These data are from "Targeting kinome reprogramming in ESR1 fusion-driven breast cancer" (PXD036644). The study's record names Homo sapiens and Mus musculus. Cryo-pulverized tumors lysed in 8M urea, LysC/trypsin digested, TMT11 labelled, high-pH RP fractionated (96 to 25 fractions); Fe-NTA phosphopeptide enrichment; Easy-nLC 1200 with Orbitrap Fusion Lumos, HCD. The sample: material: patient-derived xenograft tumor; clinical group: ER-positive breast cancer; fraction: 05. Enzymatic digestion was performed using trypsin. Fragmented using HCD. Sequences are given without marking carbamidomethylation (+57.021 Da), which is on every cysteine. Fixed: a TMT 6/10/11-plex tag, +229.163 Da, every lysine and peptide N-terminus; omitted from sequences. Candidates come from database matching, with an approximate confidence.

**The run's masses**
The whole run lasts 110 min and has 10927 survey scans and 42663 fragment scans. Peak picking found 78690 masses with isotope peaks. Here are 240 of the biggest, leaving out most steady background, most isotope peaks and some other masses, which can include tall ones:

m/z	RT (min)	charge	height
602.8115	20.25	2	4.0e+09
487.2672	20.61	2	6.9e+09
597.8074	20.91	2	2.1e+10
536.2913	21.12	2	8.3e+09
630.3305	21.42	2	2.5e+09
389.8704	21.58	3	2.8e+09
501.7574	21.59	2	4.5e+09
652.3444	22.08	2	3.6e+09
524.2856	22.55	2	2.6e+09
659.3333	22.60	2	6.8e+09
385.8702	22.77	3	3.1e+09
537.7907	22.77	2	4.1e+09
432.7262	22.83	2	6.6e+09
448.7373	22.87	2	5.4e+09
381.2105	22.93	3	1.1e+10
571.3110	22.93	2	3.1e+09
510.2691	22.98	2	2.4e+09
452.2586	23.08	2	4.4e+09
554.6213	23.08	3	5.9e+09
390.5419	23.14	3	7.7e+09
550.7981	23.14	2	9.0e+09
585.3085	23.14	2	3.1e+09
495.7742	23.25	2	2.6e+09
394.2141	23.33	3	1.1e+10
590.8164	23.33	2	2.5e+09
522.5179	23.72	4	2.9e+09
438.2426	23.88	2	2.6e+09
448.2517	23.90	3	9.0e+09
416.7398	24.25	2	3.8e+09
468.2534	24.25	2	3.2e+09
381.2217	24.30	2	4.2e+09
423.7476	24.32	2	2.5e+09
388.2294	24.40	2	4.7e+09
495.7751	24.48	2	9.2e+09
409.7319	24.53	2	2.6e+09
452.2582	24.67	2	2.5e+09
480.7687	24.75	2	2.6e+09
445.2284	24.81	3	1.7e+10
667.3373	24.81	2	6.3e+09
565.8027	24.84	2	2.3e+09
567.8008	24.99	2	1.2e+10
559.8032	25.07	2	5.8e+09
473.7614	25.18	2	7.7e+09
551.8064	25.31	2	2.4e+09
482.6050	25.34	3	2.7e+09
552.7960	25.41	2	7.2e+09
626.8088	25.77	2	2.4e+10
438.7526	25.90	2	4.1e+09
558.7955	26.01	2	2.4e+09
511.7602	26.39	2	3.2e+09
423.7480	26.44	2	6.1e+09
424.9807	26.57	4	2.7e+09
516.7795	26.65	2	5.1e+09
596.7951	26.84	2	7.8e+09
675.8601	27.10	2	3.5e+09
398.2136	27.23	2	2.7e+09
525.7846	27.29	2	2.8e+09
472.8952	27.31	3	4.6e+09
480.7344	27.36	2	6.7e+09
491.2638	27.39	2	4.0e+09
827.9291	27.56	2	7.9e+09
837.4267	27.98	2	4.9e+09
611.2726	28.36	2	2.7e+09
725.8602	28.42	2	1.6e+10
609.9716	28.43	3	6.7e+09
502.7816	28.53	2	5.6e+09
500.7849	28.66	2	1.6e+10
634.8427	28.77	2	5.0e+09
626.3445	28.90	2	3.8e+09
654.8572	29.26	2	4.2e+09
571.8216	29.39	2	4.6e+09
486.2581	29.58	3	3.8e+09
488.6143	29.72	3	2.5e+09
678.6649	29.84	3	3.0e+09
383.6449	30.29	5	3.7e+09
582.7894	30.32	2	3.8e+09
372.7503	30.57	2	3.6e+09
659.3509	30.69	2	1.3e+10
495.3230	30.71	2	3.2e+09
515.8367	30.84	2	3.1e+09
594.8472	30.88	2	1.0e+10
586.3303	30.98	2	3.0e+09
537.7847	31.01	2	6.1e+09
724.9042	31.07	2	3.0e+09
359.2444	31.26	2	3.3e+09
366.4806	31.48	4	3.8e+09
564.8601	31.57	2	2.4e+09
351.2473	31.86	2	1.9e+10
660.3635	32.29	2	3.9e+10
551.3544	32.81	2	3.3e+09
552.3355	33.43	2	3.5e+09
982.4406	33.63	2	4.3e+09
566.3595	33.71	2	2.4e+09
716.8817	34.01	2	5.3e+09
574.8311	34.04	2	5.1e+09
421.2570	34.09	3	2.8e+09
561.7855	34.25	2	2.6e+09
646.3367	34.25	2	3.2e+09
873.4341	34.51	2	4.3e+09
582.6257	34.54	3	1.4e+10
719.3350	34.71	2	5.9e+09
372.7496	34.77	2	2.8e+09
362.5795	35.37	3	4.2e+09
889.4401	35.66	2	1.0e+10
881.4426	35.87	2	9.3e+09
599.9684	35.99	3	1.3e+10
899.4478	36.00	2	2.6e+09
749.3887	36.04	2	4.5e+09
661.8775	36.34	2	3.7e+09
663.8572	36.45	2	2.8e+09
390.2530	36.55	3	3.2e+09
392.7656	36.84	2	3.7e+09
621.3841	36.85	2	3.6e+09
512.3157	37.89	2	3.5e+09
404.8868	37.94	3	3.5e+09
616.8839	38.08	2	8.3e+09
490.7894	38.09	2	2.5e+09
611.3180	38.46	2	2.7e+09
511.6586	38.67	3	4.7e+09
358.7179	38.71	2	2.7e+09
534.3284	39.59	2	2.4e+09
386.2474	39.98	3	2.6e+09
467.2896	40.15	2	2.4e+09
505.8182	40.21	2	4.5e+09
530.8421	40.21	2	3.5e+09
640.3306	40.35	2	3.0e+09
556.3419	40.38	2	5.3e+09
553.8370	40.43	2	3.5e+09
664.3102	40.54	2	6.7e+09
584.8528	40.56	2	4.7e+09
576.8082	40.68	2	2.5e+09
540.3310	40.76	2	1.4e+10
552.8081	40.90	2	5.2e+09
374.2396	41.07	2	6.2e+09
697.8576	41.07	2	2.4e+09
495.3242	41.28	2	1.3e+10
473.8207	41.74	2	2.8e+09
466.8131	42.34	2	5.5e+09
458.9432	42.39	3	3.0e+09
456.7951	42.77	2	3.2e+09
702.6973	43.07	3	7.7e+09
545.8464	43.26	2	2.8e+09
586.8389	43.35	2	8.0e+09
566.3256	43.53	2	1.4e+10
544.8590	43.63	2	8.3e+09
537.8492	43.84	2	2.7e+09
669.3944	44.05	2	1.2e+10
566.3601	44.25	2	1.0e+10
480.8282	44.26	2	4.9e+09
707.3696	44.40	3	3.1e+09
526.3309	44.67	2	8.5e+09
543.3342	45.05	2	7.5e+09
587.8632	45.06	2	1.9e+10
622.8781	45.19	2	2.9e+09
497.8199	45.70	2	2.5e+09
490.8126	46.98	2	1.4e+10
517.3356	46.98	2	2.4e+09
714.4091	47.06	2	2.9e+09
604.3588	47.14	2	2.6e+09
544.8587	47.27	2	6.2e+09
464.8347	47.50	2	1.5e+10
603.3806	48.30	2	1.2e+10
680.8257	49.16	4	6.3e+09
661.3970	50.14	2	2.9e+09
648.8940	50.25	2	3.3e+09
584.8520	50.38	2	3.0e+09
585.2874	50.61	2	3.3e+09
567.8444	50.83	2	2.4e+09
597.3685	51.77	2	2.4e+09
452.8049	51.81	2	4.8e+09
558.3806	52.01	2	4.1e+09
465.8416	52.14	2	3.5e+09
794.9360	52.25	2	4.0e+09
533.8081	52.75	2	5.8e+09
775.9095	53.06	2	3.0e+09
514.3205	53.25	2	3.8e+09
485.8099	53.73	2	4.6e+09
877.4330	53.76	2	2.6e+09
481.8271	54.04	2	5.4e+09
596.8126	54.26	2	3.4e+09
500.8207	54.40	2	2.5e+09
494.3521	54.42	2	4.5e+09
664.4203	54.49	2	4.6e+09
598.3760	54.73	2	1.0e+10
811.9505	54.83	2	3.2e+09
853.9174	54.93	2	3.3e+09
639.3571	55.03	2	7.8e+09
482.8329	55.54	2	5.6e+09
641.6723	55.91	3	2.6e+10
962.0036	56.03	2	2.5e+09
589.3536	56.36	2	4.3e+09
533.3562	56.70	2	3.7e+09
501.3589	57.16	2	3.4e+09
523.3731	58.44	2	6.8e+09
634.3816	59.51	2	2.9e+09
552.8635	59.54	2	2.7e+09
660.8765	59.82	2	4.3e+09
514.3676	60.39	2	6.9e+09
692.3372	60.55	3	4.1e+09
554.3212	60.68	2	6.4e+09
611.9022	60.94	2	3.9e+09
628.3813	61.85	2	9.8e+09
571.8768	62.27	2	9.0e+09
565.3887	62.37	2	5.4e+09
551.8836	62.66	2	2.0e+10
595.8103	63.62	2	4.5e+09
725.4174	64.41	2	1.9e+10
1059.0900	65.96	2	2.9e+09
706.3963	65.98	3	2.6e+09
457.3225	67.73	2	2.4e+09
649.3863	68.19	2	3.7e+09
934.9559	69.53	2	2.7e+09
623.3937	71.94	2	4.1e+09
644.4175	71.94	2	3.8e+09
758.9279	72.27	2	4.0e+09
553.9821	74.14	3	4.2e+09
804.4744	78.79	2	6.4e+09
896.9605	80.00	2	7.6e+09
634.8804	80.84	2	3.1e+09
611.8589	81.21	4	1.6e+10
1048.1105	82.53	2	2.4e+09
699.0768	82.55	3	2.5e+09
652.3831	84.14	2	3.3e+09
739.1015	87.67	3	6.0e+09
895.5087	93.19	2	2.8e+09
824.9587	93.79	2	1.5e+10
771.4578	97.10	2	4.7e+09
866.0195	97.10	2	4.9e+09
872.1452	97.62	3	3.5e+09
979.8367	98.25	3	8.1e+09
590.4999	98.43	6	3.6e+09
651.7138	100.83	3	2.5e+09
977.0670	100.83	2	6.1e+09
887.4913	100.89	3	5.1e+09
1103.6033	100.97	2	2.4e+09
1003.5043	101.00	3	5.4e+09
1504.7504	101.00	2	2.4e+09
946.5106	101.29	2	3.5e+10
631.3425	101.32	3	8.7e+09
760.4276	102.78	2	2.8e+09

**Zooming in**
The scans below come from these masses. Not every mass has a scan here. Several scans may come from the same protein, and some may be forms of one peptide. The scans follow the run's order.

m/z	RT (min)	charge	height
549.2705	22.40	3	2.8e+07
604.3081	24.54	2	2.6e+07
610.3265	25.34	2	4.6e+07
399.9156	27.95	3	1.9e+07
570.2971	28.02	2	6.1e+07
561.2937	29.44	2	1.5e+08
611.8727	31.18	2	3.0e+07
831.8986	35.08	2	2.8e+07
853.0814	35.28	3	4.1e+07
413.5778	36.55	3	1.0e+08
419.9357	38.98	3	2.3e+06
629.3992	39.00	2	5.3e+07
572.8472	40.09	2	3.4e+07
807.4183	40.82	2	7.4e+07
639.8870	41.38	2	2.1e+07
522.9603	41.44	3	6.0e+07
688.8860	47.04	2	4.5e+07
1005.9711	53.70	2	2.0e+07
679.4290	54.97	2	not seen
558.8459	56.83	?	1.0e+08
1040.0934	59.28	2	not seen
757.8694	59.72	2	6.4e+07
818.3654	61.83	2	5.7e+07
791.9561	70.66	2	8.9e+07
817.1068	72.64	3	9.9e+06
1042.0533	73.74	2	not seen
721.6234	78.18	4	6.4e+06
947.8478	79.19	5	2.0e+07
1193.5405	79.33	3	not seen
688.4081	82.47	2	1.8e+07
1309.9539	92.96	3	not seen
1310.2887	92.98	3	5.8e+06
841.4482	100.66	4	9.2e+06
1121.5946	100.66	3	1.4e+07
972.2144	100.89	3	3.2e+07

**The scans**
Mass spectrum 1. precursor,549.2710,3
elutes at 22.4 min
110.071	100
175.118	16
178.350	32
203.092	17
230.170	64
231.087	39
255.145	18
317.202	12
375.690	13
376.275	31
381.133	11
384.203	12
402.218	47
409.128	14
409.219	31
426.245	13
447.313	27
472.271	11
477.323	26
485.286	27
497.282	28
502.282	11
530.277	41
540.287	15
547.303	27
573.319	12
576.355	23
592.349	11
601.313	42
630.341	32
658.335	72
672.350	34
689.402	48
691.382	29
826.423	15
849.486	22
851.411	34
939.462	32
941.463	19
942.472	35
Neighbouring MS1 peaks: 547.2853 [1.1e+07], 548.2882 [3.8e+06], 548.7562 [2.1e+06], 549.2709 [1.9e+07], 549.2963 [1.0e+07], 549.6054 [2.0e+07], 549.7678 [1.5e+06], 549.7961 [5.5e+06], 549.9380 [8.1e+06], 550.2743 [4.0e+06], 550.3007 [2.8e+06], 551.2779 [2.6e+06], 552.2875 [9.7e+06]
Identified fragments:
ion	m/z
y(1) +K	376.275
y(2) +A	447.313
y(3) +E	576.355
y(4) +D	691.382
y(5) +C	851.411
b(2) +GD	402.218
b(3) +Q	530.277
b(4) +Q	658.335
b(2)-H2O	384.203
a(3)	502.282
a(4)	630.341
H immonium	110.071
cleaved tag	230.170
Leading candidate: GDQQHCDEAK, near certain, 99%
Protein: Large ribosomal subunit protein uL1 (RPL10A, P62906)

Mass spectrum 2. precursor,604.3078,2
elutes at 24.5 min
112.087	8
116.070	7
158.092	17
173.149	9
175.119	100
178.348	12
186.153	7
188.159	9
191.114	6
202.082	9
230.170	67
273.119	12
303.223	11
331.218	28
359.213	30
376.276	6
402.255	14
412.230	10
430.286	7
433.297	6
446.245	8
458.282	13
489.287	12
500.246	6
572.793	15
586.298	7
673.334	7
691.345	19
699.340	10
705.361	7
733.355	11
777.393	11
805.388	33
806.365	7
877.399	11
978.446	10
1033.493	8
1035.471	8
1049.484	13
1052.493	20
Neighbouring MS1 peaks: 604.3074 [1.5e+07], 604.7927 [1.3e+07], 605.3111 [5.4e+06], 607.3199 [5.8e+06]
Identified fragments:
ion	m/z
y(1) +R	175.119
y(7)	806.365
y(8) +A	877.399
b(1) +T	331.218
b(2) +A	402.255
b(3) +S	489.287
b(5) +DS	691.345
b(6) +N	805.388
b(8) +LD	1033.493
y(1)-NH3	158.092
y(2)-NH3	273.119
y(4)-NH3	500.246
b(4)-H2O	586.298
b(5)-H2O	673.334
a(1)	303.223
a(6)	777.393
int SN	202.082
R-NH3 immonium	112.087
cleaved tag	230.170
Leading candidate: TASDSNLDR, near certain, 98%
Protein: Coiled-coil domain-containing protein 28A (CCDC28A, Q8IWP9)

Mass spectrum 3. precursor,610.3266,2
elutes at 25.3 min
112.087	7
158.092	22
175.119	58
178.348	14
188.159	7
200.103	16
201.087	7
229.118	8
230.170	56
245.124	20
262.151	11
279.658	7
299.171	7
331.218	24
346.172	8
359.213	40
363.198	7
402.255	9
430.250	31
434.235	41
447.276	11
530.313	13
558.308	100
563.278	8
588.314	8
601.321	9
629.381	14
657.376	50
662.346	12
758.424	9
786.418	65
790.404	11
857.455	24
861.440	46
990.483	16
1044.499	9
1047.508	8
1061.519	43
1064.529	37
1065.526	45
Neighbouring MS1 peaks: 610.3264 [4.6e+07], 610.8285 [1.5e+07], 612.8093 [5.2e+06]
Identified fragments:
ion	m/z
y(1) +R	175.119
y(2) +S	262.151
y(3) +T	363.198
y(4) +A	434.235
y(5) +E	563.278
y(6) +V	662.346
y(7) +Q	790.404
y(8) +A	861.440
b(1) +E	359.213
b(2) +A	430.250
b(3) +Q	558.308
b(4) +V	657.376
b(5) +E	786.418
b(6) +A	857.455
y(1)-NH3	158.092
y(2)-NH3	245.124
y(3)-NH3	346.172
a(1)	331.218
a(2)	402.255
a(3)	530.313
a(4)	629.381
a(5)	758.424
precursor-H2O^2	601.321
int AQ	200.103
int EA	201.087
int VE	229.118
int AQV	299.171
R-NH3 immonium	112.087
cleaved tag	230.170
Leading candidate: EAQVEATSR, near certain, 99%
Protein: DNA topoisomerase 3-beta-1 (TOP3B, O95985)

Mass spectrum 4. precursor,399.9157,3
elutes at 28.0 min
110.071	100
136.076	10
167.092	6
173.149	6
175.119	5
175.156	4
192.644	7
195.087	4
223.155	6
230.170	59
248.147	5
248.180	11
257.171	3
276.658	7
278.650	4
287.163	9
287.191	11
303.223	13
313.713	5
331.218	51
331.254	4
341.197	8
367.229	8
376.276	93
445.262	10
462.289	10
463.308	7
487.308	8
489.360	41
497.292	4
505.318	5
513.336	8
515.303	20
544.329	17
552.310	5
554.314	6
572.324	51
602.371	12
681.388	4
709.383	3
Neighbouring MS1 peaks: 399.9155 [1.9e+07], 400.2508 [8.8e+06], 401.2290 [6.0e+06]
Identified fragments:
ion	m/z
y(1) +K	376.276
y(2) +I	489.360
y(3)^2 +H	313.713
b(1) +T	331.218
b(3) +PS	515.303
b(4) +G	572.324
b(5) +H	709.383
b(3)-H2O	497.292
b(4)-H2O	554.314
a(1)	303.223
a(3)	487.308
a(4)	544.329
a(5)	681.388
int GH-CO	167.092
int GH	195.087
H immonium	110.071
cleaved tag	230.170
Leading candidate: TPSGHIK, near certain, 99%
Protein: Transcription factor SOX-4 (SOX4, Q06945) (or a close relative)

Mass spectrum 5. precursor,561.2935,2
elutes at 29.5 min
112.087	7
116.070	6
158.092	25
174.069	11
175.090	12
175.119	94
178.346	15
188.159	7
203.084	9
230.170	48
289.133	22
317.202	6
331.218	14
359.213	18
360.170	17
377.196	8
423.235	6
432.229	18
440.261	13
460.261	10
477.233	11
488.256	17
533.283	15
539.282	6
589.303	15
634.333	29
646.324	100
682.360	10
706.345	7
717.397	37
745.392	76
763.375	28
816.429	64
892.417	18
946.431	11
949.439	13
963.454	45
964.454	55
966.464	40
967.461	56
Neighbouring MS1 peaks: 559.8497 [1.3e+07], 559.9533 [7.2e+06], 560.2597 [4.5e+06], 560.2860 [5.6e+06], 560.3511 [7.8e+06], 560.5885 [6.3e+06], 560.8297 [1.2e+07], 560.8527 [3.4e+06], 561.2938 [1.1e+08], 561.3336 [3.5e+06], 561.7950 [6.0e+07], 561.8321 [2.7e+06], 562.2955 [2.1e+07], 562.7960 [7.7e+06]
Identified fragments:
ion	m/z
y(1) +R	175.119
y(3) +AM	377.196
y(5) +GV	533.283
y(6) +T	634.333
y(7) +E	763.375
b(1) +E	359.213
b(2) +E	488.256
b(3) +T	589.303
b(4) +G	646.324
b(5) +V	745.392
b(6) +A	816.429
y(1)-NH3	158.092
y(2)-NH3	289.133
y(3)-NH3	360.170
a(1)	331.218
a(2)	460.261
a(5)	717.397
int AM-CO	175.090
int AM	203.084
R-NH3 immonium	112.087
cleaved tag	230.170
Leading candidate: EETGVAMR, near certain, 99%
Protein: Protein-glutamine gamma-glutamyltransferase 2 (Tgm2, P21981, Mus musculus)

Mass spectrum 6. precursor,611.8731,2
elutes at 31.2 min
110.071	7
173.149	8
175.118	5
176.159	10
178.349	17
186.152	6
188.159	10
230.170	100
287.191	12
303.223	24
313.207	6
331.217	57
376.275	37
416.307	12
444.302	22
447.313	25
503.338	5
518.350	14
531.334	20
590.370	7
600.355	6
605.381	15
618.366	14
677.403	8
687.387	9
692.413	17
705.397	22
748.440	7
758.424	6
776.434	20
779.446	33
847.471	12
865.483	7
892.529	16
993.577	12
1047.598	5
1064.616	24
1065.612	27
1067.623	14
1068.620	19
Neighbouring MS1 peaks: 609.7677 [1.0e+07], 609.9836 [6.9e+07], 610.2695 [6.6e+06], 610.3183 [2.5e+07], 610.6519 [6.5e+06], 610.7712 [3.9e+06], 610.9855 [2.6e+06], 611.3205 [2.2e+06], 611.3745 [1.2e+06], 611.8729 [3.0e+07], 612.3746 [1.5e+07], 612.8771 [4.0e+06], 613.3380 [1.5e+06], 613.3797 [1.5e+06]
Identified fragments:
ion	m/z
y(1) +K	376.275
y(2) +A	447.313
y(3) +A	518.350
y(4) +S	605.381
y(5) +S	692.413
y(6) +S	779.446
y(7) +I	892.529
b(1) +T	331.217
b(2) +I	444.302
b(3) +S	531.334
b(4) +S	618.366
b(5) +S	705.397
b(6) +A	776.434
b(7) +A	847.471
b(4)-H2O	600.355
b(5)-H2O	687.387
b(6)-H2O	758.424
a(1)	303.223
a(2)	416.307
a(3)	503.338
a(4)	590.370
a(5)	677.403
a(6)	748.440
cleaved tag	230.170
Leading candidate: TISSSAAK, near certain, 99%
Protein: Glutamyl-tRNA(Gln) amidotransferase subunit B, mitochondrial (GATB, O75879)

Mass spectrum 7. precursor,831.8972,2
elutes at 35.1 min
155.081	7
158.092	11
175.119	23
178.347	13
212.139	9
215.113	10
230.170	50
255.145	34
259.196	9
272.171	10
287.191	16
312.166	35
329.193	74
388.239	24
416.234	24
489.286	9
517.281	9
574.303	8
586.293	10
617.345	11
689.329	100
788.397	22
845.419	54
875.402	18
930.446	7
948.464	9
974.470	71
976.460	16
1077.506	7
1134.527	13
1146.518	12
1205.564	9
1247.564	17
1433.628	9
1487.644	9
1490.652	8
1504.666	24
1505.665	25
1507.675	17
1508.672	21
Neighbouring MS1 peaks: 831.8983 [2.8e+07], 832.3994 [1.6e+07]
Identified fragments:
ion	m/z
y(1) +R	175.119
y(2) +P	272.171
y(3) +G	329.193
y(6) +GAE	586.293
y(9) +GMT	875.402
y(10) +V	974.470
y(12) +GD	1146.518
y(13) +T	1247.564
b(1) +G	287.191
b(2) +E	416.234
b(3) +T	517.281
b(4) +G	574.303
b(5) +D	689.329
b(6) +V	788.397
b(7) +G	845.419
b(8) +M	976.460
b(9) +T	1077.506
b(10) +G	1134.527
b(11) +A	1205.564
y(1)-NH3	158.092
y(2)-NH3	255.145
y(3)-NH3	312.166
a(1)	259.196
a(2)	388.239
a(3)	489.286
a(8)	948.464
int GP	155.081
cleaved tag	230.170
Leading candidate: GETGDVGMTGAEGPR, near certain, 99%
Protein: Adiponectin (Adipoq, Q60994, Mus musculus)

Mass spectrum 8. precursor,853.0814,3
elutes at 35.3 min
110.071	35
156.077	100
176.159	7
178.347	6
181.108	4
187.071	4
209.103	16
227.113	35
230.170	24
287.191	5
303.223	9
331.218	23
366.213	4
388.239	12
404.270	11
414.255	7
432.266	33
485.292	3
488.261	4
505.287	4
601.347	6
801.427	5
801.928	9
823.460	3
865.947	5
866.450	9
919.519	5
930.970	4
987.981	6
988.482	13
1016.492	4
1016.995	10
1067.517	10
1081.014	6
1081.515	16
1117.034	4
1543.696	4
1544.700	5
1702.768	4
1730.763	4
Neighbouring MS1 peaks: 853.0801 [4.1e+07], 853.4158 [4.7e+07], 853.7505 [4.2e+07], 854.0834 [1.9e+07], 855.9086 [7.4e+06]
Identified fragments:
ion	m/z
y(1) +H	156.077
y(2) +A	227.113
b(1) +T	331.218
b(2) +T	432.266
b(10)^2	601.347
b(14)^2	801.427
b(15)^2 +E	865.947
b(17)^2 +ED	987.981
b(18)^2 +G	1016.492
b(19)^2 +E	1081.014
y(2)-H2O	209.103
b(2)-H2O	414.255
b(7)-NH3	919.519
a(1)	303.223
a(2)	404.270
int GE	187.071
int PPPGR	505.287
H immonium	110.071
cleaved tag	230.170
b(14)^2+i	801.928
b(15)^2+i	866.450
b(17)^2+i	988.482
Leading candidate: TTPPPGRPPAPSSEEEDGEAVAH, very likely, 90%
Protein: Protein LRATD2 (LRATD2, Q96KN1)

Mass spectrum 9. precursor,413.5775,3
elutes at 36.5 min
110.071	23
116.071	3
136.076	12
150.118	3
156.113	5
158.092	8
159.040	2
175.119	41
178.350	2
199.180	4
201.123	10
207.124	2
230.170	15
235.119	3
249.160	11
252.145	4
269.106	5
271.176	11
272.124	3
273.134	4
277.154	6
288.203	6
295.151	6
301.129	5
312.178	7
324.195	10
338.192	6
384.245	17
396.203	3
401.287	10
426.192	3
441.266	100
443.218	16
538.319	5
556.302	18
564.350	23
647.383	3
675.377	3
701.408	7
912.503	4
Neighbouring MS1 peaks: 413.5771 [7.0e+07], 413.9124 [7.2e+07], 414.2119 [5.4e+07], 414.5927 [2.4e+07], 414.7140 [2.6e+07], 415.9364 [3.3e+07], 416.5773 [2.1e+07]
Identified fragments:
ion	m/z
y(1) +R	175.119
y(2) +L	288.203
y(3) +I	401.287
y(4) +Y	564.350
y(5) +H	701.408
y(8) +GGP	912.503
b(2) +PG	384.245
b(3) +G	441.266
b(4) +P	538.319
b(5) +H	675.377
b(5)^2	338.192
y(1)-NH3	158.092
y(2)-NH3	271.176
a(5)	647.383
int PH-CO	207.124
int PH	235.119
int YI-CO	249.160
int HY-CO	273.134
int YI	277.154
int HY	301.129
H immonium	110.071
Y immonium	136.076
cleaved tag	230.170
Leading candidate: PGGPHYILR, near certain, 99%
Protein: Delta-1-pyrroline-5-carboxylate dehydrogenase, mitochondrial (ALDH4A1, P30038)

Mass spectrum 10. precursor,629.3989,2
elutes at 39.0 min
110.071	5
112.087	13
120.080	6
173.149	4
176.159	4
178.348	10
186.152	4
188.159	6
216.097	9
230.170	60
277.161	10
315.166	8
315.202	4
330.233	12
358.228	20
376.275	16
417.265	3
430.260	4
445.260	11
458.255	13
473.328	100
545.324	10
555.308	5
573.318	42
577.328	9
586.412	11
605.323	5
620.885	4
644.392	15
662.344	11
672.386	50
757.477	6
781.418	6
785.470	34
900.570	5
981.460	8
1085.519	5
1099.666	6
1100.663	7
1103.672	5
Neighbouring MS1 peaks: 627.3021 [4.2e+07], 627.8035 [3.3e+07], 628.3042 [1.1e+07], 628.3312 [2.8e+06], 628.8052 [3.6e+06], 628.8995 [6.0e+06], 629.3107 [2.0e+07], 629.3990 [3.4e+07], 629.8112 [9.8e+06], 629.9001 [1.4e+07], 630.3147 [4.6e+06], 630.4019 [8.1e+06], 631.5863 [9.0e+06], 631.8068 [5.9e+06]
Identified fragments:
ion	m/z
y(1) +K	376.275
y(2) +P	473.328
y(3) +I	586.412
y(6) +SQV	900.570
b(1) +Q	358.228
b(2) +S	445.260
b(3) +Q	573.318
b(4) +V	672.386
b(5) +I	785.470
b(3)-H2O	555.308
a(1)	330.233
a(2)	417.265
a(3)	545.324
a(4)	644.392
a(5)	757.477
precursor-NH3^2	620.885
int SQ	216.097
int SQV	315.166
cleaved tag	230.170
Leading candidate: QSQVIPK, near certain, 99%
Protein: Glutamyl-tRNA(Gln) amidotransferase subunit B, mitochondrial (GATB, O75879)

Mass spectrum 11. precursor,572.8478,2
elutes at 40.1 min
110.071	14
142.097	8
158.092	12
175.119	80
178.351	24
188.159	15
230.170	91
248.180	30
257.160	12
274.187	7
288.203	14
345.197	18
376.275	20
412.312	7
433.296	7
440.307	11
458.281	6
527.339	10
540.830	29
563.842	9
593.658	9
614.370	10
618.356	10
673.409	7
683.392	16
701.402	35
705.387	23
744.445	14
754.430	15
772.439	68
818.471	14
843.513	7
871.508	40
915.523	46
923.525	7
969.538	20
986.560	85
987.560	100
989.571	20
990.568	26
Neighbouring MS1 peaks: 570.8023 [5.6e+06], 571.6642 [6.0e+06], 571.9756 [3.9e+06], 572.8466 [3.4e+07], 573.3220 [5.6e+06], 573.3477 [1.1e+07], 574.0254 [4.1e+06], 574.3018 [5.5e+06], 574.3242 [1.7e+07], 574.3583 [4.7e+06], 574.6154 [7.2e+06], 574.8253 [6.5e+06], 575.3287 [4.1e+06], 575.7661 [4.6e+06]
Identified fragments:
ion	m/z
y(1) +R	175.119
y(2) +V	274.187
y(6)	618.356
y(7) +S	705.387
y(8) +L	818.471
b(2) +PL	440.307
b(3) +S	527.339
b(4) +S	614.370
b(5) +S	701.402
b(6) +A	772.439
b(7) +V	871.508
y(1)-NH3	158.092
y(2)-NH3	257.160
b(5)-H2O	683.392
b(6)-H2O	754.430
a(2)	412.312
a(5)	673.409
a(6)	744.445
a(7)	843.513
precursor-H2O^2	563.842
cleaved tag	230.170
Leading candidate: PLSSSAVVR, near certain, 99%
Protein: Protein LRATD2 (LRATD2, Q96KN1)

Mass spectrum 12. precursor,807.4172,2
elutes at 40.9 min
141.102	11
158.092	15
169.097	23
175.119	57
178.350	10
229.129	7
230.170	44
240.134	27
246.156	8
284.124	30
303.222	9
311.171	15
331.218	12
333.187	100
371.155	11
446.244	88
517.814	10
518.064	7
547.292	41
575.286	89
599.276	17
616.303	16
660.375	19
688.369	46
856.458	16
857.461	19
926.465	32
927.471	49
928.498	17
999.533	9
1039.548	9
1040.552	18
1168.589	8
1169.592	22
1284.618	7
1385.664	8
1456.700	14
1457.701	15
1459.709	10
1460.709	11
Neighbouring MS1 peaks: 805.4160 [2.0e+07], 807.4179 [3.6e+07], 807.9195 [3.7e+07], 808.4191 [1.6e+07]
Identified fragments:
ion	m/z
y(1) +R	175.119
y(2) +A	246.156
y(3) +S	333.187
y(6) +PAD	616.303
y(10)	926.465
y(11) +L	1039.548
y(12) +E	1168.589
b(1) +T	331.218
b(2) +D	446.244
b(3) +E	575.286
b(4) +L	688.369
b(6) +PA	856.458
y(1)-NH3	158.092
y(2)-NH3	229.129
y(6)-NH3	599.276
a(1)	303.222
a(3)	547.292
a(4)	660.375
int PA-CO	141.102
int PA	169.097
int PAA	240.134
int PAD	284.124
int PAAA	311.171
int PADS	371.155
cleaved tag	230.170
Leading candidate: TDELPAAAPADSAR, near certain, 99%
Protein: Clustered mitochondria protein homolog (Cluh, A0A0R4J140, Mus musculus)

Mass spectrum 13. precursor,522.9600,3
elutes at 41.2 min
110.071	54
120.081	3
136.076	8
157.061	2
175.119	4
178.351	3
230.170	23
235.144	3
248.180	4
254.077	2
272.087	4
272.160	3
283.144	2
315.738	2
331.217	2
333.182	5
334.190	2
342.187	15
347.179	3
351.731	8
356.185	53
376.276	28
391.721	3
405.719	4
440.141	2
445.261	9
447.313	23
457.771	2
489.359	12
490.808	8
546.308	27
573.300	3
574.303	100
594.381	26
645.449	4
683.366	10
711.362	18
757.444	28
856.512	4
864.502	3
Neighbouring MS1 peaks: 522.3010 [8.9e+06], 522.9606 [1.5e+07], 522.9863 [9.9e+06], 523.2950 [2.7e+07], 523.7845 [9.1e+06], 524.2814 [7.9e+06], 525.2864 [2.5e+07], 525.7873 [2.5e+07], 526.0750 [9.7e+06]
Identified fragments:
ion	m/z
y(1) +K	376.276
y(2) +A	447.313
y(3) +F	594.381
y(4) +Y	757.444
y(5) +V	856.512
b(1) +T	331.217
b(3) +GG	445.261
b(4) +E	574.303
b(5) +H	711.362
b(5)^2	356.185
b(6)^2 +V	405.719
b(5)-H2O^2	347.179
a(4)	546.308
a(5)	683.366
H immonium	110.071
F immonium	120.081
Y immonium	136.076
cleaved tag	230.170
Leading candidate: TGGEHVYFAK, near certain, 99%
Protein: THO complex subunit 1 (Thoc1, Q8R3N6, Mus musculus)

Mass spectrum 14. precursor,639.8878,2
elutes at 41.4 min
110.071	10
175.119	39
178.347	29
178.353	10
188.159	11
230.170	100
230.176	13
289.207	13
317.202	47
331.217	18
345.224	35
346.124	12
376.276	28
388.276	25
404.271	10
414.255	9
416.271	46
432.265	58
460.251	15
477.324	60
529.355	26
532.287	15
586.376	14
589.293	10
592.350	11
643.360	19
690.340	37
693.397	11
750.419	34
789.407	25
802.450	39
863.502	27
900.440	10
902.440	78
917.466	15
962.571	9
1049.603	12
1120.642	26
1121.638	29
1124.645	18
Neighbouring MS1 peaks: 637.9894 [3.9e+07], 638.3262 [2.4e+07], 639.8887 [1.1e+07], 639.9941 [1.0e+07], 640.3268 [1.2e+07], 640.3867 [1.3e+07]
Identified fragments:
ion	m/z
y(1) +K	376.276
y(2) +T	477.324
y(3) +D	592.350
y(4) +T	693.397
y(5) +G	750.419
y(6) +L	863.502
y(7) +V	962.571
b(1) +S	317.202
b(2) +V	416.271
b(3) +L	529.355
b(4) +G	586.376
b(6) +TD	802.450
a(1)	289.207
a(2)	388.276
cleaved tag	230.170
Leading candidate: SVLGTDTK, near certain, 99%
Protein: Lysine-specific demethylase 3B (KDM3B, Q7LBC6)

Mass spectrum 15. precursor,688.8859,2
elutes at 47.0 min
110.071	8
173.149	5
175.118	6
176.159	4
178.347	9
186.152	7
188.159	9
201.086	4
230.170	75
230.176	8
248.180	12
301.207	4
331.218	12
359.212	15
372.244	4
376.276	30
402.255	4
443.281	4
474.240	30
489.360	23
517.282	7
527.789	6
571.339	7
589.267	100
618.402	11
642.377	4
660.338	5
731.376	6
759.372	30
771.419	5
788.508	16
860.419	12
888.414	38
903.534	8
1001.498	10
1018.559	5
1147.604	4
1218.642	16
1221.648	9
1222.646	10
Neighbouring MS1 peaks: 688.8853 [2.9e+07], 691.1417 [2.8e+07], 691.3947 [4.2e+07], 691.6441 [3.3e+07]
Identified fragments:
ion	m/z
y(1) +K	376.276
y(2) +L	489.360
y(3) +E	618.402
y(5) +VA	788.508
y(6) +D	903.534
y(7) +D	1018.559
b(1) +E	359.212
b(2) +D	474.240
b(3) +D	589.267
b(5) +VA	759.372
b(6) +E	888.414
b(7) +L	1001.498
a(1)	331.218
a(5)	731.376
a(6)	860.419
int AE	201.086
cleaved tag	230.170
Leading candidate: EDDVAELK, near certain, 99%
Protein: Rap1 GTPase-GDP dissociation stimulator 1 (Rap1gds1, E9Q912, Mus musculus)

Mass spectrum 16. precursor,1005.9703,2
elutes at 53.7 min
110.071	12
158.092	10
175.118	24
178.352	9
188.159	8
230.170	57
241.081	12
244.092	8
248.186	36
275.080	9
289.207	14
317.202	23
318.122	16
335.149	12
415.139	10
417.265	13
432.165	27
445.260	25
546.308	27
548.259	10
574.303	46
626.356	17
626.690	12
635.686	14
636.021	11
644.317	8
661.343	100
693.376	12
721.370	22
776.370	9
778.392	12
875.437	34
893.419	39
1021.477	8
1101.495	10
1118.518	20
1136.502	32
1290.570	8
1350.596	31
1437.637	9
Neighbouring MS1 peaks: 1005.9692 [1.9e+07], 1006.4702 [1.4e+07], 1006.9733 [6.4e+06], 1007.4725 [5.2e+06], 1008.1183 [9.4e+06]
Identified fragments:
ion	m/z
y(1) +R	175.118
y(2) +C	335.149
y(4) +VN	548.259
y(5) +L	661.343
y(6) +D	776.370
y(7) +V	875.437
y(9) +QD	1118.518
y(11) +GD	1290.570
y(12) +F	1437.637
b(1) +S	317.202
b(2) +Q	445.260
b(3) +E	574.303
b(4) +F	721.370
b(5) +G	778.392
b(6) +D	893.419
b(7) +Q	1021.477
b(8) +D	1136.502
b(10) +VD	1350.596
y(1)-NH3	158.092
y(2)-NH3	318.122
y(3)-NH3	432.165
y(5)-NH3	644.317
y(9)-NH3	1101.495
a(1)	289.207
a(2)	417.265
a(3)	546.308
a(4)	693.376
int DQ	244.092
int NC	275.080
cleaved tag	230.170
Leading candidate: SQEFGDQDVDLVNCR, near certain, 99%
Protein: Lysine-specific demethylase 3B (KDM3B, Q7LBC6)

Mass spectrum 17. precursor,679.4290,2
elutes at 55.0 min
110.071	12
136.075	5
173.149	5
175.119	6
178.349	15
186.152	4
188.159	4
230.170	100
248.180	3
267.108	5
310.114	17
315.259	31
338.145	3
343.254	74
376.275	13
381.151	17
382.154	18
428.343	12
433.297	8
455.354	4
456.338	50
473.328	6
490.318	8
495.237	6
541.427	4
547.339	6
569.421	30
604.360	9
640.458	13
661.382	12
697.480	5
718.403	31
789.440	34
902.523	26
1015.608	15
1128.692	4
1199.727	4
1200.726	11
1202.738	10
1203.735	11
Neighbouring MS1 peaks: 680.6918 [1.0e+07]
Identified fragments:
ion	m/z
y(1) +K	376.275
y(2) +G	433.297
y(3) +G	490.318
y(4) +G	547.339
y(5) +G	604.360
y(6) +G	661.382
y(7) +G	718.403
y(8) +A	789.440
y(9) +L	902.523
y(10) +I	1015.608
b(1) +L	343.254
b(2) +I	456.338
b(3) +L	569.421
b(4) +A	640.458
b(5) +G	697.480
a(1)	315.259
a(2)	428.343
a(3)	541.427
cleaved tag	230.170
Leading candidate: LILAGGGGGGK, near certain, 99%
Protein: Transcription factor SOX-4 (SOX4, Q06945)

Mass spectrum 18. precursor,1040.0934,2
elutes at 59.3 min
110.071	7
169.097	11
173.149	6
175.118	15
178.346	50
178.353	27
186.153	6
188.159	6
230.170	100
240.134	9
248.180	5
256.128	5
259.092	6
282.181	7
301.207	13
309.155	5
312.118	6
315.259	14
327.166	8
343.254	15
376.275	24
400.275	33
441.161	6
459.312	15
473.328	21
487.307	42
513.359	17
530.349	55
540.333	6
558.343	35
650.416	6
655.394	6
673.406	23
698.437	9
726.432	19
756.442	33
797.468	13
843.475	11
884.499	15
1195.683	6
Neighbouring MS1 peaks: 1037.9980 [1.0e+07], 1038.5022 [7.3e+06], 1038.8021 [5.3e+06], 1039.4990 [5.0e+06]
Identified fragments:
ion	m/z
y(1) +K	376.275
y(2) +P	473.328
y(3) +G	530.349
y(5) +PE	756.442
y(6) +S	843.475
y(10)	1195.683
b(1) +L	343.254
b(2) +G	400.275
b(3) +S	487.307
b(4) +A	558.343
b(5) +P	655.394
b(6) +A	726.432
b(7) +A	797.468
b(8) +S	884.499
b(4)-H2O	540.333
a(1)	315.259
a(3)	459.312
a(6)	698.437
int AP	169.097
int APA	240.134
int SAP	256.128
int PAL	282.181
int SAPA	327.166
cleaved tag	230.170
Leading candidate: LGSAPAASPALASPEGPK, near certain, 99%
Protein: Coiled-coil domain-containing protein 9B (CCDC9B, Q6ZUT6)

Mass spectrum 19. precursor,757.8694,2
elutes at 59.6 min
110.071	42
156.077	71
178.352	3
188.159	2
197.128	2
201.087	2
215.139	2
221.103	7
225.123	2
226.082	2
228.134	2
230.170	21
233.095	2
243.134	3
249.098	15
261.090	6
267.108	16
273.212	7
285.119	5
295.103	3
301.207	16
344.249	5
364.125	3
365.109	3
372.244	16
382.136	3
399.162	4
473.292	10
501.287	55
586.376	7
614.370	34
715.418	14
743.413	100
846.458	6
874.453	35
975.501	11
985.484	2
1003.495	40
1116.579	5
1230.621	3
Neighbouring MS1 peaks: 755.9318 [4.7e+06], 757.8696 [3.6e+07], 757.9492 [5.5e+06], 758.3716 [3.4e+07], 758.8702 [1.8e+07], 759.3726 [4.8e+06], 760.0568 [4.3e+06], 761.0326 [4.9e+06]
Identified fragments:
ion	m/z
y(1) +H	156.077
y(2) +E	285.119
y(3) +N	399.162
b(1) +A	301.207
b(2) +A	372.244
b(3) +E	501.287
b(4) +L	614.370
b(5) +E	743.413
b(6) +M	874.453
b(7) +E	1003.495
b(8) +L	1116.579
b(9) +N	1230.621
y(2)-H2O	267.108
y(3)-NH3	382.136
b(7)-H2O	985.484
a(1)	273.212
a(2)	344.249
a(3)	473.292
a(4)	586.376
a(5)	715.418
a(6)	846.458
a(7)	975.501
int AE	201.087
int EL-CO	215.139
int EL-H2O	225.123
int LN	228.134
int EM-CO	233.095
int EL	243.134
int EM	261.090
H immonium	110.071
cleaved tag	230.170
Leading candidate: AAELEMELNEH, near certain, 99%
Protein: Prefoldin subunit 2 (Pfdn2, O70591, Mus musculus)

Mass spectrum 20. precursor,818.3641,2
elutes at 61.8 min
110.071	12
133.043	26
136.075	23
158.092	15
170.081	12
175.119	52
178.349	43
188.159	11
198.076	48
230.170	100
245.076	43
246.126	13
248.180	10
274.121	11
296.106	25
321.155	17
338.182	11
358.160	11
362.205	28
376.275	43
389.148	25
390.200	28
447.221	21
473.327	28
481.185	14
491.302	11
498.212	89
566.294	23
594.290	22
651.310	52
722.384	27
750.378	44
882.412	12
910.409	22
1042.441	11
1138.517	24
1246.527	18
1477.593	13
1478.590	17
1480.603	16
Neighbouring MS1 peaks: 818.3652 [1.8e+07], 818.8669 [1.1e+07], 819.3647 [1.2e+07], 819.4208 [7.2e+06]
Identified fragments:
ion	m/z
y(1) +R	175.119
y(2) +Y	338.182
y(3) +C	498.212
y(8)	1042.441
y(10) +GF	1246.527
b(1) +C	390.200
b(2) +G	447.221
b(3) +F	594.290
b(4) +G	651.310
b(5) +V	750.378
b(6) +C	910.409
b(8) +LD	1138.517
y(1)-NH3	158.092
y(2)-NH3	321.155
y(3)-NH3	481.185
a(1)	362.205
a(3)	566.294
a(5)	722.384
a(6)	882.412
int CL-CO	246.126
int CL	274.121
int CLD	389.148
C(cam) immonium	133.043
Y immonium	136.075
cleaved tag	230.170
Leading candidate: CGFGVCLDCYR, near certain, 99%
Protein: Lysine-specific demethylase 3B (KDM3B, Q7LBC6)

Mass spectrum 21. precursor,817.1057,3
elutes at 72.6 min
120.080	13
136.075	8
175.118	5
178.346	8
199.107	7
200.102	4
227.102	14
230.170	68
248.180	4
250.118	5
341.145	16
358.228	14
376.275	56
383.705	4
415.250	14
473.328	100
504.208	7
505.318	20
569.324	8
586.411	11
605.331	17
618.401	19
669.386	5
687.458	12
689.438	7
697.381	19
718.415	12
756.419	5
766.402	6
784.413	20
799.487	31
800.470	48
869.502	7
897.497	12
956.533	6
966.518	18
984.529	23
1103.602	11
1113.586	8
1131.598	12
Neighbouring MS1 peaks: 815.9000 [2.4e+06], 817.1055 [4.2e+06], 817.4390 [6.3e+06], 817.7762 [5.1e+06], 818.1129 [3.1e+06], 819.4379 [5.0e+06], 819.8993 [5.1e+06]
Identified fragments:
ion	m/z
y(1) +K	376.275
y(2) +P	473.328
y(3) +L	586.411
y(4) +T	687.458
b(1) +Q	358.228
b(2) +G	415.250
b(4) +PG	569.324
b(5) +Q	697.381
b(6) +S	784.413
b(7) +L	897.497
b(8) +S	984.529
b(9) +F	1131.598
b(6)-H2O	766.402
b(8)-H2O	966.518
b(9)-H2O	1113.586
a(5)	669.386
a(6)	756.419
a(7)	869.502
a(8)	956.533
a(9)	1103.602
int PE-CO	199.107
int PE	227.102
int PEN	341.145
int PENY	504.208
F immonium	120.080
Y immonium	136.075
cleaved tag	230.170
Leading candidate: QGPGQSLSFPENYQTLPK, near certain, 99%
Protein: Pleckstrin homology domain-containing family A member 7 (PLEKHA7, Q6IQ23)

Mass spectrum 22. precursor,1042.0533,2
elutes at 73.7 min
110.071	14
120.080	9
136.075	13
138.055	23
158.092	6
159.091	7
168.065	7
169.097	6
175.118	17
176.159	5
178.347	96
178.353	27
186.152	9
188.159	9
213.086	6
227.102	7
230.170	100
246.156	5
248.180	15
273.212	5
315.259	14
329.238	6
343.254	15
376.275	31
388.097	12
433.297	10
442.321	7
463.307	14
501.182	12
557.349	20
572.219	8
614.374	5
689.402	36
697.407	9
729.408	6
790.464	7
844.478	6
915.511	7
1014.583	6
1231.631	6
Identified fragments:
ion	m/z
y(1) +K	376.275
y(2) +S	463.307
y(4) +PE	689.402
b(1) +I	343.254
b(2) +V	442.321
b(3) +D	557.349
b(4) +G	614.374
b(5)-CH4SO	697.407
b(6)-CH4SO	844.478
b(7)-CH4SO	915.511
b(8)-CH4SO	1014.583
b(10)-CH4SO	1231.631
a(1)	315.259
F immonium	120.080
cleaved tag	230.170
Leading candidate: IVDGM(ox)FAVCGVPESK, near certain, 99%
Protein: Histidine--tRNA ligase, mitochondrial (HARS2, P49590)

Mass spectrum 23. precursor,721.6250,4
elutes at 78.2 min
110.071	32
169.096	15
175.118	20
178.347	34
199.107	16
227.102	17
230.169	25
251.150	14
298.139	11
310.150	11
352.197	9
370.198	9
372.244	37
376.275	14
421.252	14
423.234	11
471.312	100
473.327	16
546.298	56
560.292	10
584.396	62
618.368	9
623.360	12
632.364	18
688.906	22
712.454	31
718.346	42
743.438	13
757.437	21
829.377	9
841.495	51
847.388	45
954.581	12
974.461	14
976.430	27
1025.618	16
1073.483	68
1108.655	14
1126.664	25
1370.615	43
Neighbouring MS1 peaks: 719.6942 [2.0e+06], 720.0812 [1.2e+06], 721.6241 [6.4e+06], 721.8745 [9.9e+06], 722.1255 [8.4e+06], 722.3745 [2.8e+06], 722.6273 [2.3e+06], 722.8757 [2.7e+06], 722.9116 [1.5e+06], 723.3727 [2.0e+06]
Identified fragments:
ion	m/z
y(1) +R	175.118
y(5)	546.298
y(7) +GD	718.346
y(8) +E	847.388
y(9) +E	976.430
y(10) +P	1073.483
y(13) +PAE	1370.615
b(2) +AA	372.244
b(3) +V	471.312
b(4) +L	584.396
b(5) +Q	712.454
b(6) +E	841.495
b(7) +L	954.581
b(8) +A	1025.618
b(9) +T	1126.664
b(10)^2 +H	632.364
b(11)^2 +L	688.906
b(12)^2 +H	757.437
y(8)-H2O	829.377
b(9)-H2O	1108.655
b(10)-H2O^2	623.360
int PA	169.096
int EP-CO	199.107
int EP	227.102
int HL	251.150
int PAE	298.139
int ATH	310.150
int THL	352.197
int LATH	423.234
H immonium	110.071
cleaved tag	230.169
Leading candidate: AAVLQELATHLHPAEPEEGDSNVAR, near certain, 99%
Protein: Protein LRATD2 (LRATD2, Q96KN1)

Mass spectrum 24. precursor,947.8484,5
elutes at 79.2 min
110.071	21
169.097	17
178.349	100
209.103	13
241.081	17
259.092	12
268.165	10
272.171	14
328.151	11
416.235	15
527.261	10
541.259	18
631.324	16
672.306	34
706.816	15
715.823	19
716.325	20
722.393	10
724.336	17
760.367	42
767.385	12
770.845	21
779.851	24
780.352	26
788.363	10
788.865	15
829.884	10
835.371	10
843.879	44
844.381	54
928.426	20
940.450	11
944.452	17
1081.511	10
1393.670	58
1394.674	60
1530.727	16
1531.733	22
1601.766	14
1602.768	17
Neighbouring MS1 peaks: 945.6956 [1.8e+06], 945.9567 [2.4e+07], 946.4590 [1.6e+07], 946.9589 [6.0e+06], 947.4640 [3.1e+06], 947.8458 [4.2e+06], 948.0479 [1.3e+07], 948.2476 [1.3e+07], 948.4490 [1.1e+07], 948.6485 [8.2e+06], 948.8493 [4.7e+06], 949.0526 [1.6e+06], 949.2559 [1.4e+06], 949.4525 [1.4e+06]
Identified fragments:
ion	m/z
y(2) +PR	272.171
y(7)	940.450
y(11)	1393.670
y(12) +H	1530.727
y(13) +A	1601.766
b(2) +AD	416.235
b(4) +SQ	631.324
b(5) +E	760.367
b(7) +PS	944.452
b(8) +H	1081.511
b(8)^2	541.259
b(10)^2 +FD	672.306
b(11)^2 +S	715.823
b(12)^2 +Q	779.851
b(13)^2 +Q	843.879
b(11)-H2O^2	706.816
b(12)-H2O^2	770.845
b(13)-NH3^2	835.371
int PA	169.097
int AH	209.103
int EE-H2O	241.081
int EE	259.092
int PAV	268.165
H immonium	110.071
b(11)^2+i	716.325
b(12)^2+i	780.352
b(13)^2+i	844.381
y(11)+i	1394.674
y(12)+i	1531.733
y(13)+i	1602.768
Leading candidate: ADSQEPSHFDSQQPAVLEEEEVMIAHAHPQEVYNEYVPR, very likely, 90%
Protein: Zinc transporter ZIP6 (SLC39A6, Q13433)

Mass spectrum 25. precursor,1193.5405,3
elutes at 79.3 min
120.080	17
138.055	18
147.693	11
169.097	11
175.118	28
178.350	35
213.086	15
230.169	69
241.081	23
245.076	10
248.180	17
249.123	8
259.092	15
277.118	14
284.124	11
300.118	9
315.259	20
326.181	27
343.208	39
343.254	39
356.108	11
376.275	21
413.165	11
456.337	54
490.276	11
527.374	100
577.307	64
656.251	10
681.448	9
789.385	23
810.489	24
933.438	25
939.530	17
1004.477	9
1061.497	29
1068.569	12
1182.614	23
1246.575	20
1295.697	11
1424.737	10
Identified fragments: no ion series assigned
Leading candidate: unidentified

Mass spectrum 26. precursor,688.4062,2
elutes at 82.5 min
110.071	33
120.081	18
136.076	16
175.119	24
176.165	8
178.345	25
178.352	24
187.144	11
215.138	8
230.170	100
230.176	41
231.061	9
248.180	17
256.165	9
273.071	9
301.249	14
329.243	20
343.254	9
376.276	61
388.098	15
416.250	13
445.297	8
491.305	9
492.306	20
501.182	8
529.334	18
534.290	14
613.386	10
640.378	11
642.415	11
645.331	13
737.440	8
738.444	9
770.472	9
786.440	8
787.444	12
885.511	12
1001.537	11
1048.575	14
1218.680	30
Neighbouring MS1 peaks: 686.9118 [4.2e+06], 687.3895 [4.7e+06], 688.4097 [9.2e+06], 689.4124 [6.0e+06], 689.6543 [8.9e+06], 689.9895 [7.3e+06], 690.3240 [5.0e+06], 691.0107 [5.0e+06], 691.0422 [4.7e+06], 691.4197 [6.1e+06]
Identified fragments:
ion	m/z
y(1) +K	376.276
y(2) +D	491.305
y(4) +FV	737.440
b(1) +V	329.243
b(2) +Y	492.306
b(4) +FF	786.440
b(5) +V	885.511
a(1)	301.249
F immonium	120.081
Y immonium	136.076
cleaved tag	230.170
Leading candidate: VYFFVDK, near certain, 99%
Protein: Macrophage metalloelastase (Mmp12, P34960, Mus musculus)

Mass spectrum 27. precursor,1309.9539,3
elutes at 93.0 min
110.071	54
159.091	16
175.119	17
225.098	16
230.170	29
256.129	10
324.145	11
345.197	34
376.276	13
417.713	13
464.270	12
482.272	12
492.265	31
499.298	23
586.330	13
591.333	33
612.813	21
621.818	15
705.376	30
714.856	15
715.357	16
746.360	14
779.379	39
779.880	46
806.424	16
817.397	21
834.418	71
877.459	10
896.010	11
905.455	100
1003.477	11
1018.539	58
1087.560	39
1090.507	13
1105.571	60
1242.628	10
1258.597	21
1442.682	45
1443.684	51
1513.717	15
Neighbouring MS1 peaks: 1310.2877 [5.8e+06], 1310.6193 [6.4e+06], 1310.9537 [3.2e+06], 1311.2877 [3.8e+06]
Identified fragments:
ion	m/z
y(1) +R	175.119
y(4) +PNL	499.298
y(5) +S	586.330
y(6) +C	746.360
y(7) +A	817.397
y(8) +W	1003.477
y(9) +S	1090.507
y(11) +PA	1258.597
y(13) +PS	1442.682
y(14) +A	1513.717
b(1) +D	345.197
b(2) +F	492.265
b(3) +V	591.333
b(4) +N	705.376
b(5) +E	834.418
b(6) +A	905.455
b(7) +I	1018.539
b(8) +S	1105.571
b(9) +H	1242.628
b(9)^2	621.818
b(10)^2 +W	714.856
b(11)^2 +E	779.379
y(4)-NH3	482.272
b(8)-H2O	1087.560
b(9)-H2O^2	612.813
a(2)	464.270
a(5)	806.424
a(6)	877.459
int SH	225.098
int APS	256.129
int HW	324.145
H immonium	110.071
W immonium	159.091
cleaved tag	230.170
b(10)^2+i	715.357
b(11)^2+i	779.880
y(13)+i	1443.684
Leading candidate: DFVNEAISHWELQSEGGQSAAPSPASWACSPNLR, near certain, 99%
Protein: 5-cytosine rRNA methyltransferase NSUN4 (NSUN4, Q96CB9)

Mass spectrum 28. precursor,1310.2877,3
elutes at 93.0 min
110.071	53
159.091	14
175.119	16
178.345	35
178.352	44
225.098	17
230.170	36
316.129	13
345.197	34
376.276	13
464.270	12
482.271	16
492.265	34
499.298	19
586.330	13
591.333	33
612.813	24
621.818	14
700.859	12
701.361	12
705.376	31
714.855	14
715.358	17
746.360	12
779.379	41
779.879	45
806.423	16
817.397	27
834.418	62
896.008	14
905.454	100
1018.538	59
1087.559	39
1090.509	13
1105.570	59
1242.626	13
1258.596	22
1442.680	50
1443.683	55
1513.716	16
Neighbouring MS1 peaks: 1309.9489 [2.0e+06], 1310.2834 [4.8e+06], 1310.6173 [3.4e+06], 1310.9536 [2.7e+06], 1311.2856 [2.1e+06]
Identified fragments:
ion	m/z
y(1) +R	175.119
y(4) +PNL	499.298
y(5) +S	586.330
y(6) +C	746.360
y(7) +A	817.397
y(9) +SW	1090.509
y(11) +PA	1258.596
y(13) +PS	1442.680
y(14) +A	1513.716
b(1) +D	345.197
b(2) +F	492.265
b(3) +V	591.333
b(4) +N	705.376
b(5) +E	834.418
b(6) +A	905.454
b(7) +I	1018.538
b(8) +S	1105.570
b(9) +H	1242.626
b(9)^2	621.818
b(10)^2 +W	714.855
b(11)^2 +E	779.379
y(4)-NH3	482.271
b(8)-H2O	1087.559
b(9)-H2O^2	612.813
a(2)	464.270
a(5)	806.423
int SH	225.098
int WE	316.129
H immonium	110.071
W immonium	159.091
cleaved tag	230.170
b(10)^2+i	715.358
b(11)^2+i	779.879
y(13)+i	1443.683
Leading candidate: DFVNEAISHWELQSEGGQSAAPSPASWACSPNLR at M+1, very likely, 95%
Protein: 5-cytosine rRNA methyltransferase NSUN4 (NSUN4, Q96CB9)

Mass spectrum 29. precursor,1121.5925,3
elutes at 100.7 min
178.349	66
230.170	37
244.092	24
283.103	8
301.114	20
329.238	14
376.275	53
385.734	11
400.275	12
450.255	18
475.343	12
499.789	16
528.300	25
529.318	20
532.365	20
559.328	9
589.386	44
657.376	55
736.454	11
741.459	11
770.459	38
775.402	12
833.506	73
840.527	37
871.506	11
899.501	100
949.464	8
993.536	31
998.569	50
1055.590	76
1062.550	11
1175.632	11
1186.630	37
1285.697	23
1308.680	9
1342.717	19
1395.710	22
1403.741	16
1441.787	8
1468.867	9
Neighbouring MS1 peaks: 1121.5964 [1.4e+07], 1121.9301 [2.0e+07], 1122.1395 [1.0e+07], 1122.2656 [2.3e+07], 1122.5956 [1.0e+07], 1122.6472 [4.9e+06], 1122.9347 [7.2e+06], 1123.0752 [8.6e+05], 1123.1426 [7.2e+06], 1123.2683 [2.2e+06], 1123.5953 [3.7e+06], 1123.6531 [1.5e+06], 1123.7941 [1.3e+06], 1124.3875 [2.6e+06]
Identified fragments:
ion	m/z
y(1) +K	376.275
y(2) +V	475.343
y(3) +G	532.365
y(4) +G	589.386
y(5) +F	736.454
y(6) +P	833.506
y(7) +C	993.536
y(10) +SVE	1308.680
y(11) +S	1395.710
b(1) +V	329.238
b(2) +A	400.275
b(3) +E	529.318
b(4) +Q	657.376
b(5) +L	770.459
b(6) +E	899.501
b(7) +V	998.569
b(8) +G	1055.590
b(9) +M	1186.630
b(10) +V	1285.697
b(11) +G	1342.717
b(12) +V	1441.787
a(6)	871.506
int NE	244.092
int NEG-H2O	283.103
int NEG	301.114
cleaved tag	230.170
Leading candidate: VAEQLEVGMVGVNEGLISSVECPFGGVK, near certain, 99%
Protein: Succinate-semialdehyde dehydrogenase, mitochondrial (ALDH5A1, P51649)

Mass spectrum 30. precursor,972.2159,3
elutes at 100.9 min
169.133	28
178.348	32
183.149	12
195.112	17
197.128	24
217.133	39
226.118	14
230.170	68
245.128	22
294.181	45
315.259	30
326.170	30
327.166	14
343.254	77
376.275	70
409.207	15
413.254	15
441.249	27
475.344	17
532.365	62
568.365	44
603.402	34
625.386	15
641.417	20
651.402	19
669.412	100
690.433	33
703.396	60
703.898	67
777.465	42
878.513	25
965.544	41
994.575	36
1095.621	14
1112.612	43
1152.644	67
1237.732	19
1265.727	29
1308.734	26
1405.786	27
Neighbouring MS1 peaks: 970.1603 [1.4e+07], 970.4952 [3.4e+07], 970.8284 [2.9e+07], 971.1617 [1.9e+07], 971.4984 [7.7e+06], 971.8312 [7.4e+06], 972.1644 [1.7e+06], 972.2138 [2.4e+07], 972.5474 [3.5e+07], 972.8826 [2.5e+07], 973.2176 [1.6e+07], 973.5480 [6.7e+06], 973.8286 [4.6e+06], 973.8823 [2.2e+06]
Identified fragments:
ion	m/z
y(1) +K	376.275
y(2) +V	475.344
y(3) +G	532.365
y(4) +A	603.402
y(5) +S	690.433
y(6) +S	777.465
y(7) +T	878.513
y(8) +S	965.544
y(9) +F	1112.612
y(11) +PV	1308.734
y(12) +P	1405.786
y(12)^2	703.396
b(1) +L	343.254
b(3) +PQ	568.365
b(4) +T	669.412
b(7) +PLD	994.575
b(8) +T	1095.621
b(9) +G	1152.644
b(10) +I	1265.727
b(4)-H2O	651.402
a(1)	315.259
a(4)	641.417
a(10)	1237.732
int PV-CO	169.133
int PP	195.112
int PV	197.128
int PF-CO	217.133
int PQ	226.118
int PF	245.128
int PPV	294.181
int PLD	326.170
int PQT	327.166
int FPPV	441.249
cleaved tag	230.170
y(12)^2+i	703.898
Leading candidate: LPQTPLDTGIPFPPVFSTSSAGVK, near certain, 99%
Protein: Lysine-specific demethylase 3B (KDM3B, Q7LBC6)

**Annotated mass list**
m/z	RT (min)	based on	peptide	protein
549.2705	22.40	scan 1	GDQQHCDEAK	RPL10A
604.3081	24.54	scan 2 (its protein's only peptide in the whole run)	TASDSNLDR	CCDC28A (rests on one peptide)
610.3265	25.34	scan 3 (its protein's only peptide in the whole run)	EAQVEATSR	TOP3B (rests on one peptide)
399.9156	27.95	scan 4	TPSGHIK	SOX4 (or a close relative)
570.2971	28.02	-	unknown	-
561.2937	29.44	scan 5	EETGVAMR	Tgm2
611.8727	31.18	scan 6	TISSSAAK	GATB
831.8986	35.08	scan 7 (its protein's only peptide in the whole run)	GETGDVGMTGAEGPR	Adipoq (rests on one peptide)
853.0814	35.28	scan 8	TTPPPGRPPAPSSEEEDGEAVAH	LRATD2
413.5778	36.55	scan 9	PGGPHYILR	ALDH4A1
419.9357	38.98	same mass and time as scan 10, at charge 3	QSQVIPK	GATB
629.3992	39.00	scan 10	QSQVIPK	GATB
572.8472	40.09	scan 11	PLSSSAVVR	LRATD2
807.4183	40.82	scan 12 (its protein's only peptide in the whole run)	TDELPAAAPADSAR	Cluh (rests on one peptide)
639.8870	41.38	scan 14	SVLGTDTK	KDM3B
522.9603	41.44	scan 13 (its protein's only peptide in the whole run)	TGGEHVYFAK	Thoc1 (rests on one peptide)
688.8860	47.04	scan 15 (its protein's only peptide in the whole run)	EDDVAELK	Rap1gds1 (rests on one peptide)
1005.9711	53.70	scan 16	SQEFGDQDVDLVNCR	KDM3B
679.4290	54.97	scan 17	LILAGGGGGGK	SOX4
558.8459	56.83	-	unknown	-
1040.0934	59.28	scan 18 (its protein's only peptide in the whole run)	LGSAPAASPALASPEGPK	CCDC9B (rests on one peptide)
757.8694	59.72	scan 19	AAELEMELNEH	Pfdn2
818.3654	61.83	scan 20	CGFGVCLDCYR	KDM3B
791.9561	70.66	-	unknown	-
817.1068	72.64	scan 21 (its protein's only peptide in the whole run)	QGPGQSLSFPENYQTLPK	PLEKHA7 (rests on one peptide)
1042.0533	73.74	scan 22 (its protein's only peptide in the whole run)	IVDGM(ox)FAVCGVPESK	HARS2 (rests on one peptide)
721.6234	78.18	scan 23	AAVLQELATHLHPAEPEEGDSNVAR	LRATD2
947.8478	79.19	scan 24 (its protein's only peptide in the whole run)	ADSQEPSHFDSQQPAVLEEEEVMIAHAHPQEVYNEYVPR	SLC39A6 (rests on one peptide)
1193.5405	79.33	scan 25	unknown	-
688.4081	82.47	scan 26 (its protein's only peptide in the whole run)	VYFFVDK	Mmp12 (rests on one peptide)
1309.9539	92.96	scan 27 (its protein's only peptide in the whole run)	DFVNEAISHWELQSEGGQSAAPSPASWACSPNLR	NSUN4 (rests on one peptide)
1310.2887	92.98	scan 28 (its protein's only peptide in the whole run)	DFVNEAISHWELQSEGGQSAAPSPASWACSPNLR at M+1	NSUN4 (rests on one peptide)
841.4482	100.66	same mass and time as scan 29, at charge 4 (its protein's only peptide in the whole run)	VAEQLEVGMVGVNEGLISSVECPFGGVK	ALDH5A1 (rests on one peptide)
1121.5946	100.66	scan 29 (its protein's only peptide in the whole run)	VAEQLEVGMVGVNEGLISSVECPFGGVK	ALDH5A1 (rests on one peptide)
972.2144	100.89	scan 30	LPQTPLDTGIPFPPVFSTSSAGVK	KDM3B

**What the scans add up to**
- Scans 4 and 17: 2 peptides of Transcription factor SOX-4 (SOX4, Q06945). These scans cover residues 54-60 and 218-228 of its 474 residues. 1 of the peptides could also come from a close relative.
- Scans 6 and 10: 2 peptides of Glutamyl-tRNA(Gln) amidotransferase subunit B, mitochondrial (GATB, O75879). These scans cover residues 175-181 and 462-469 of its 557 residues.
- Scans 8, 11 and 23: 3 peptides of Protein LRATD2 (LRATD2, Q96KN1). These scans cover residues 175-183 and 263-310 of its 310 residues.
- Scans 14, 16, 20 and 30: 4 peptides of Lysine-specific demethylase 3B (KDM3B, Q7LBC6). These scans cover residues 573-580, 1048-1058, 1304-1327 and 1435-1449 of its 1761 residues.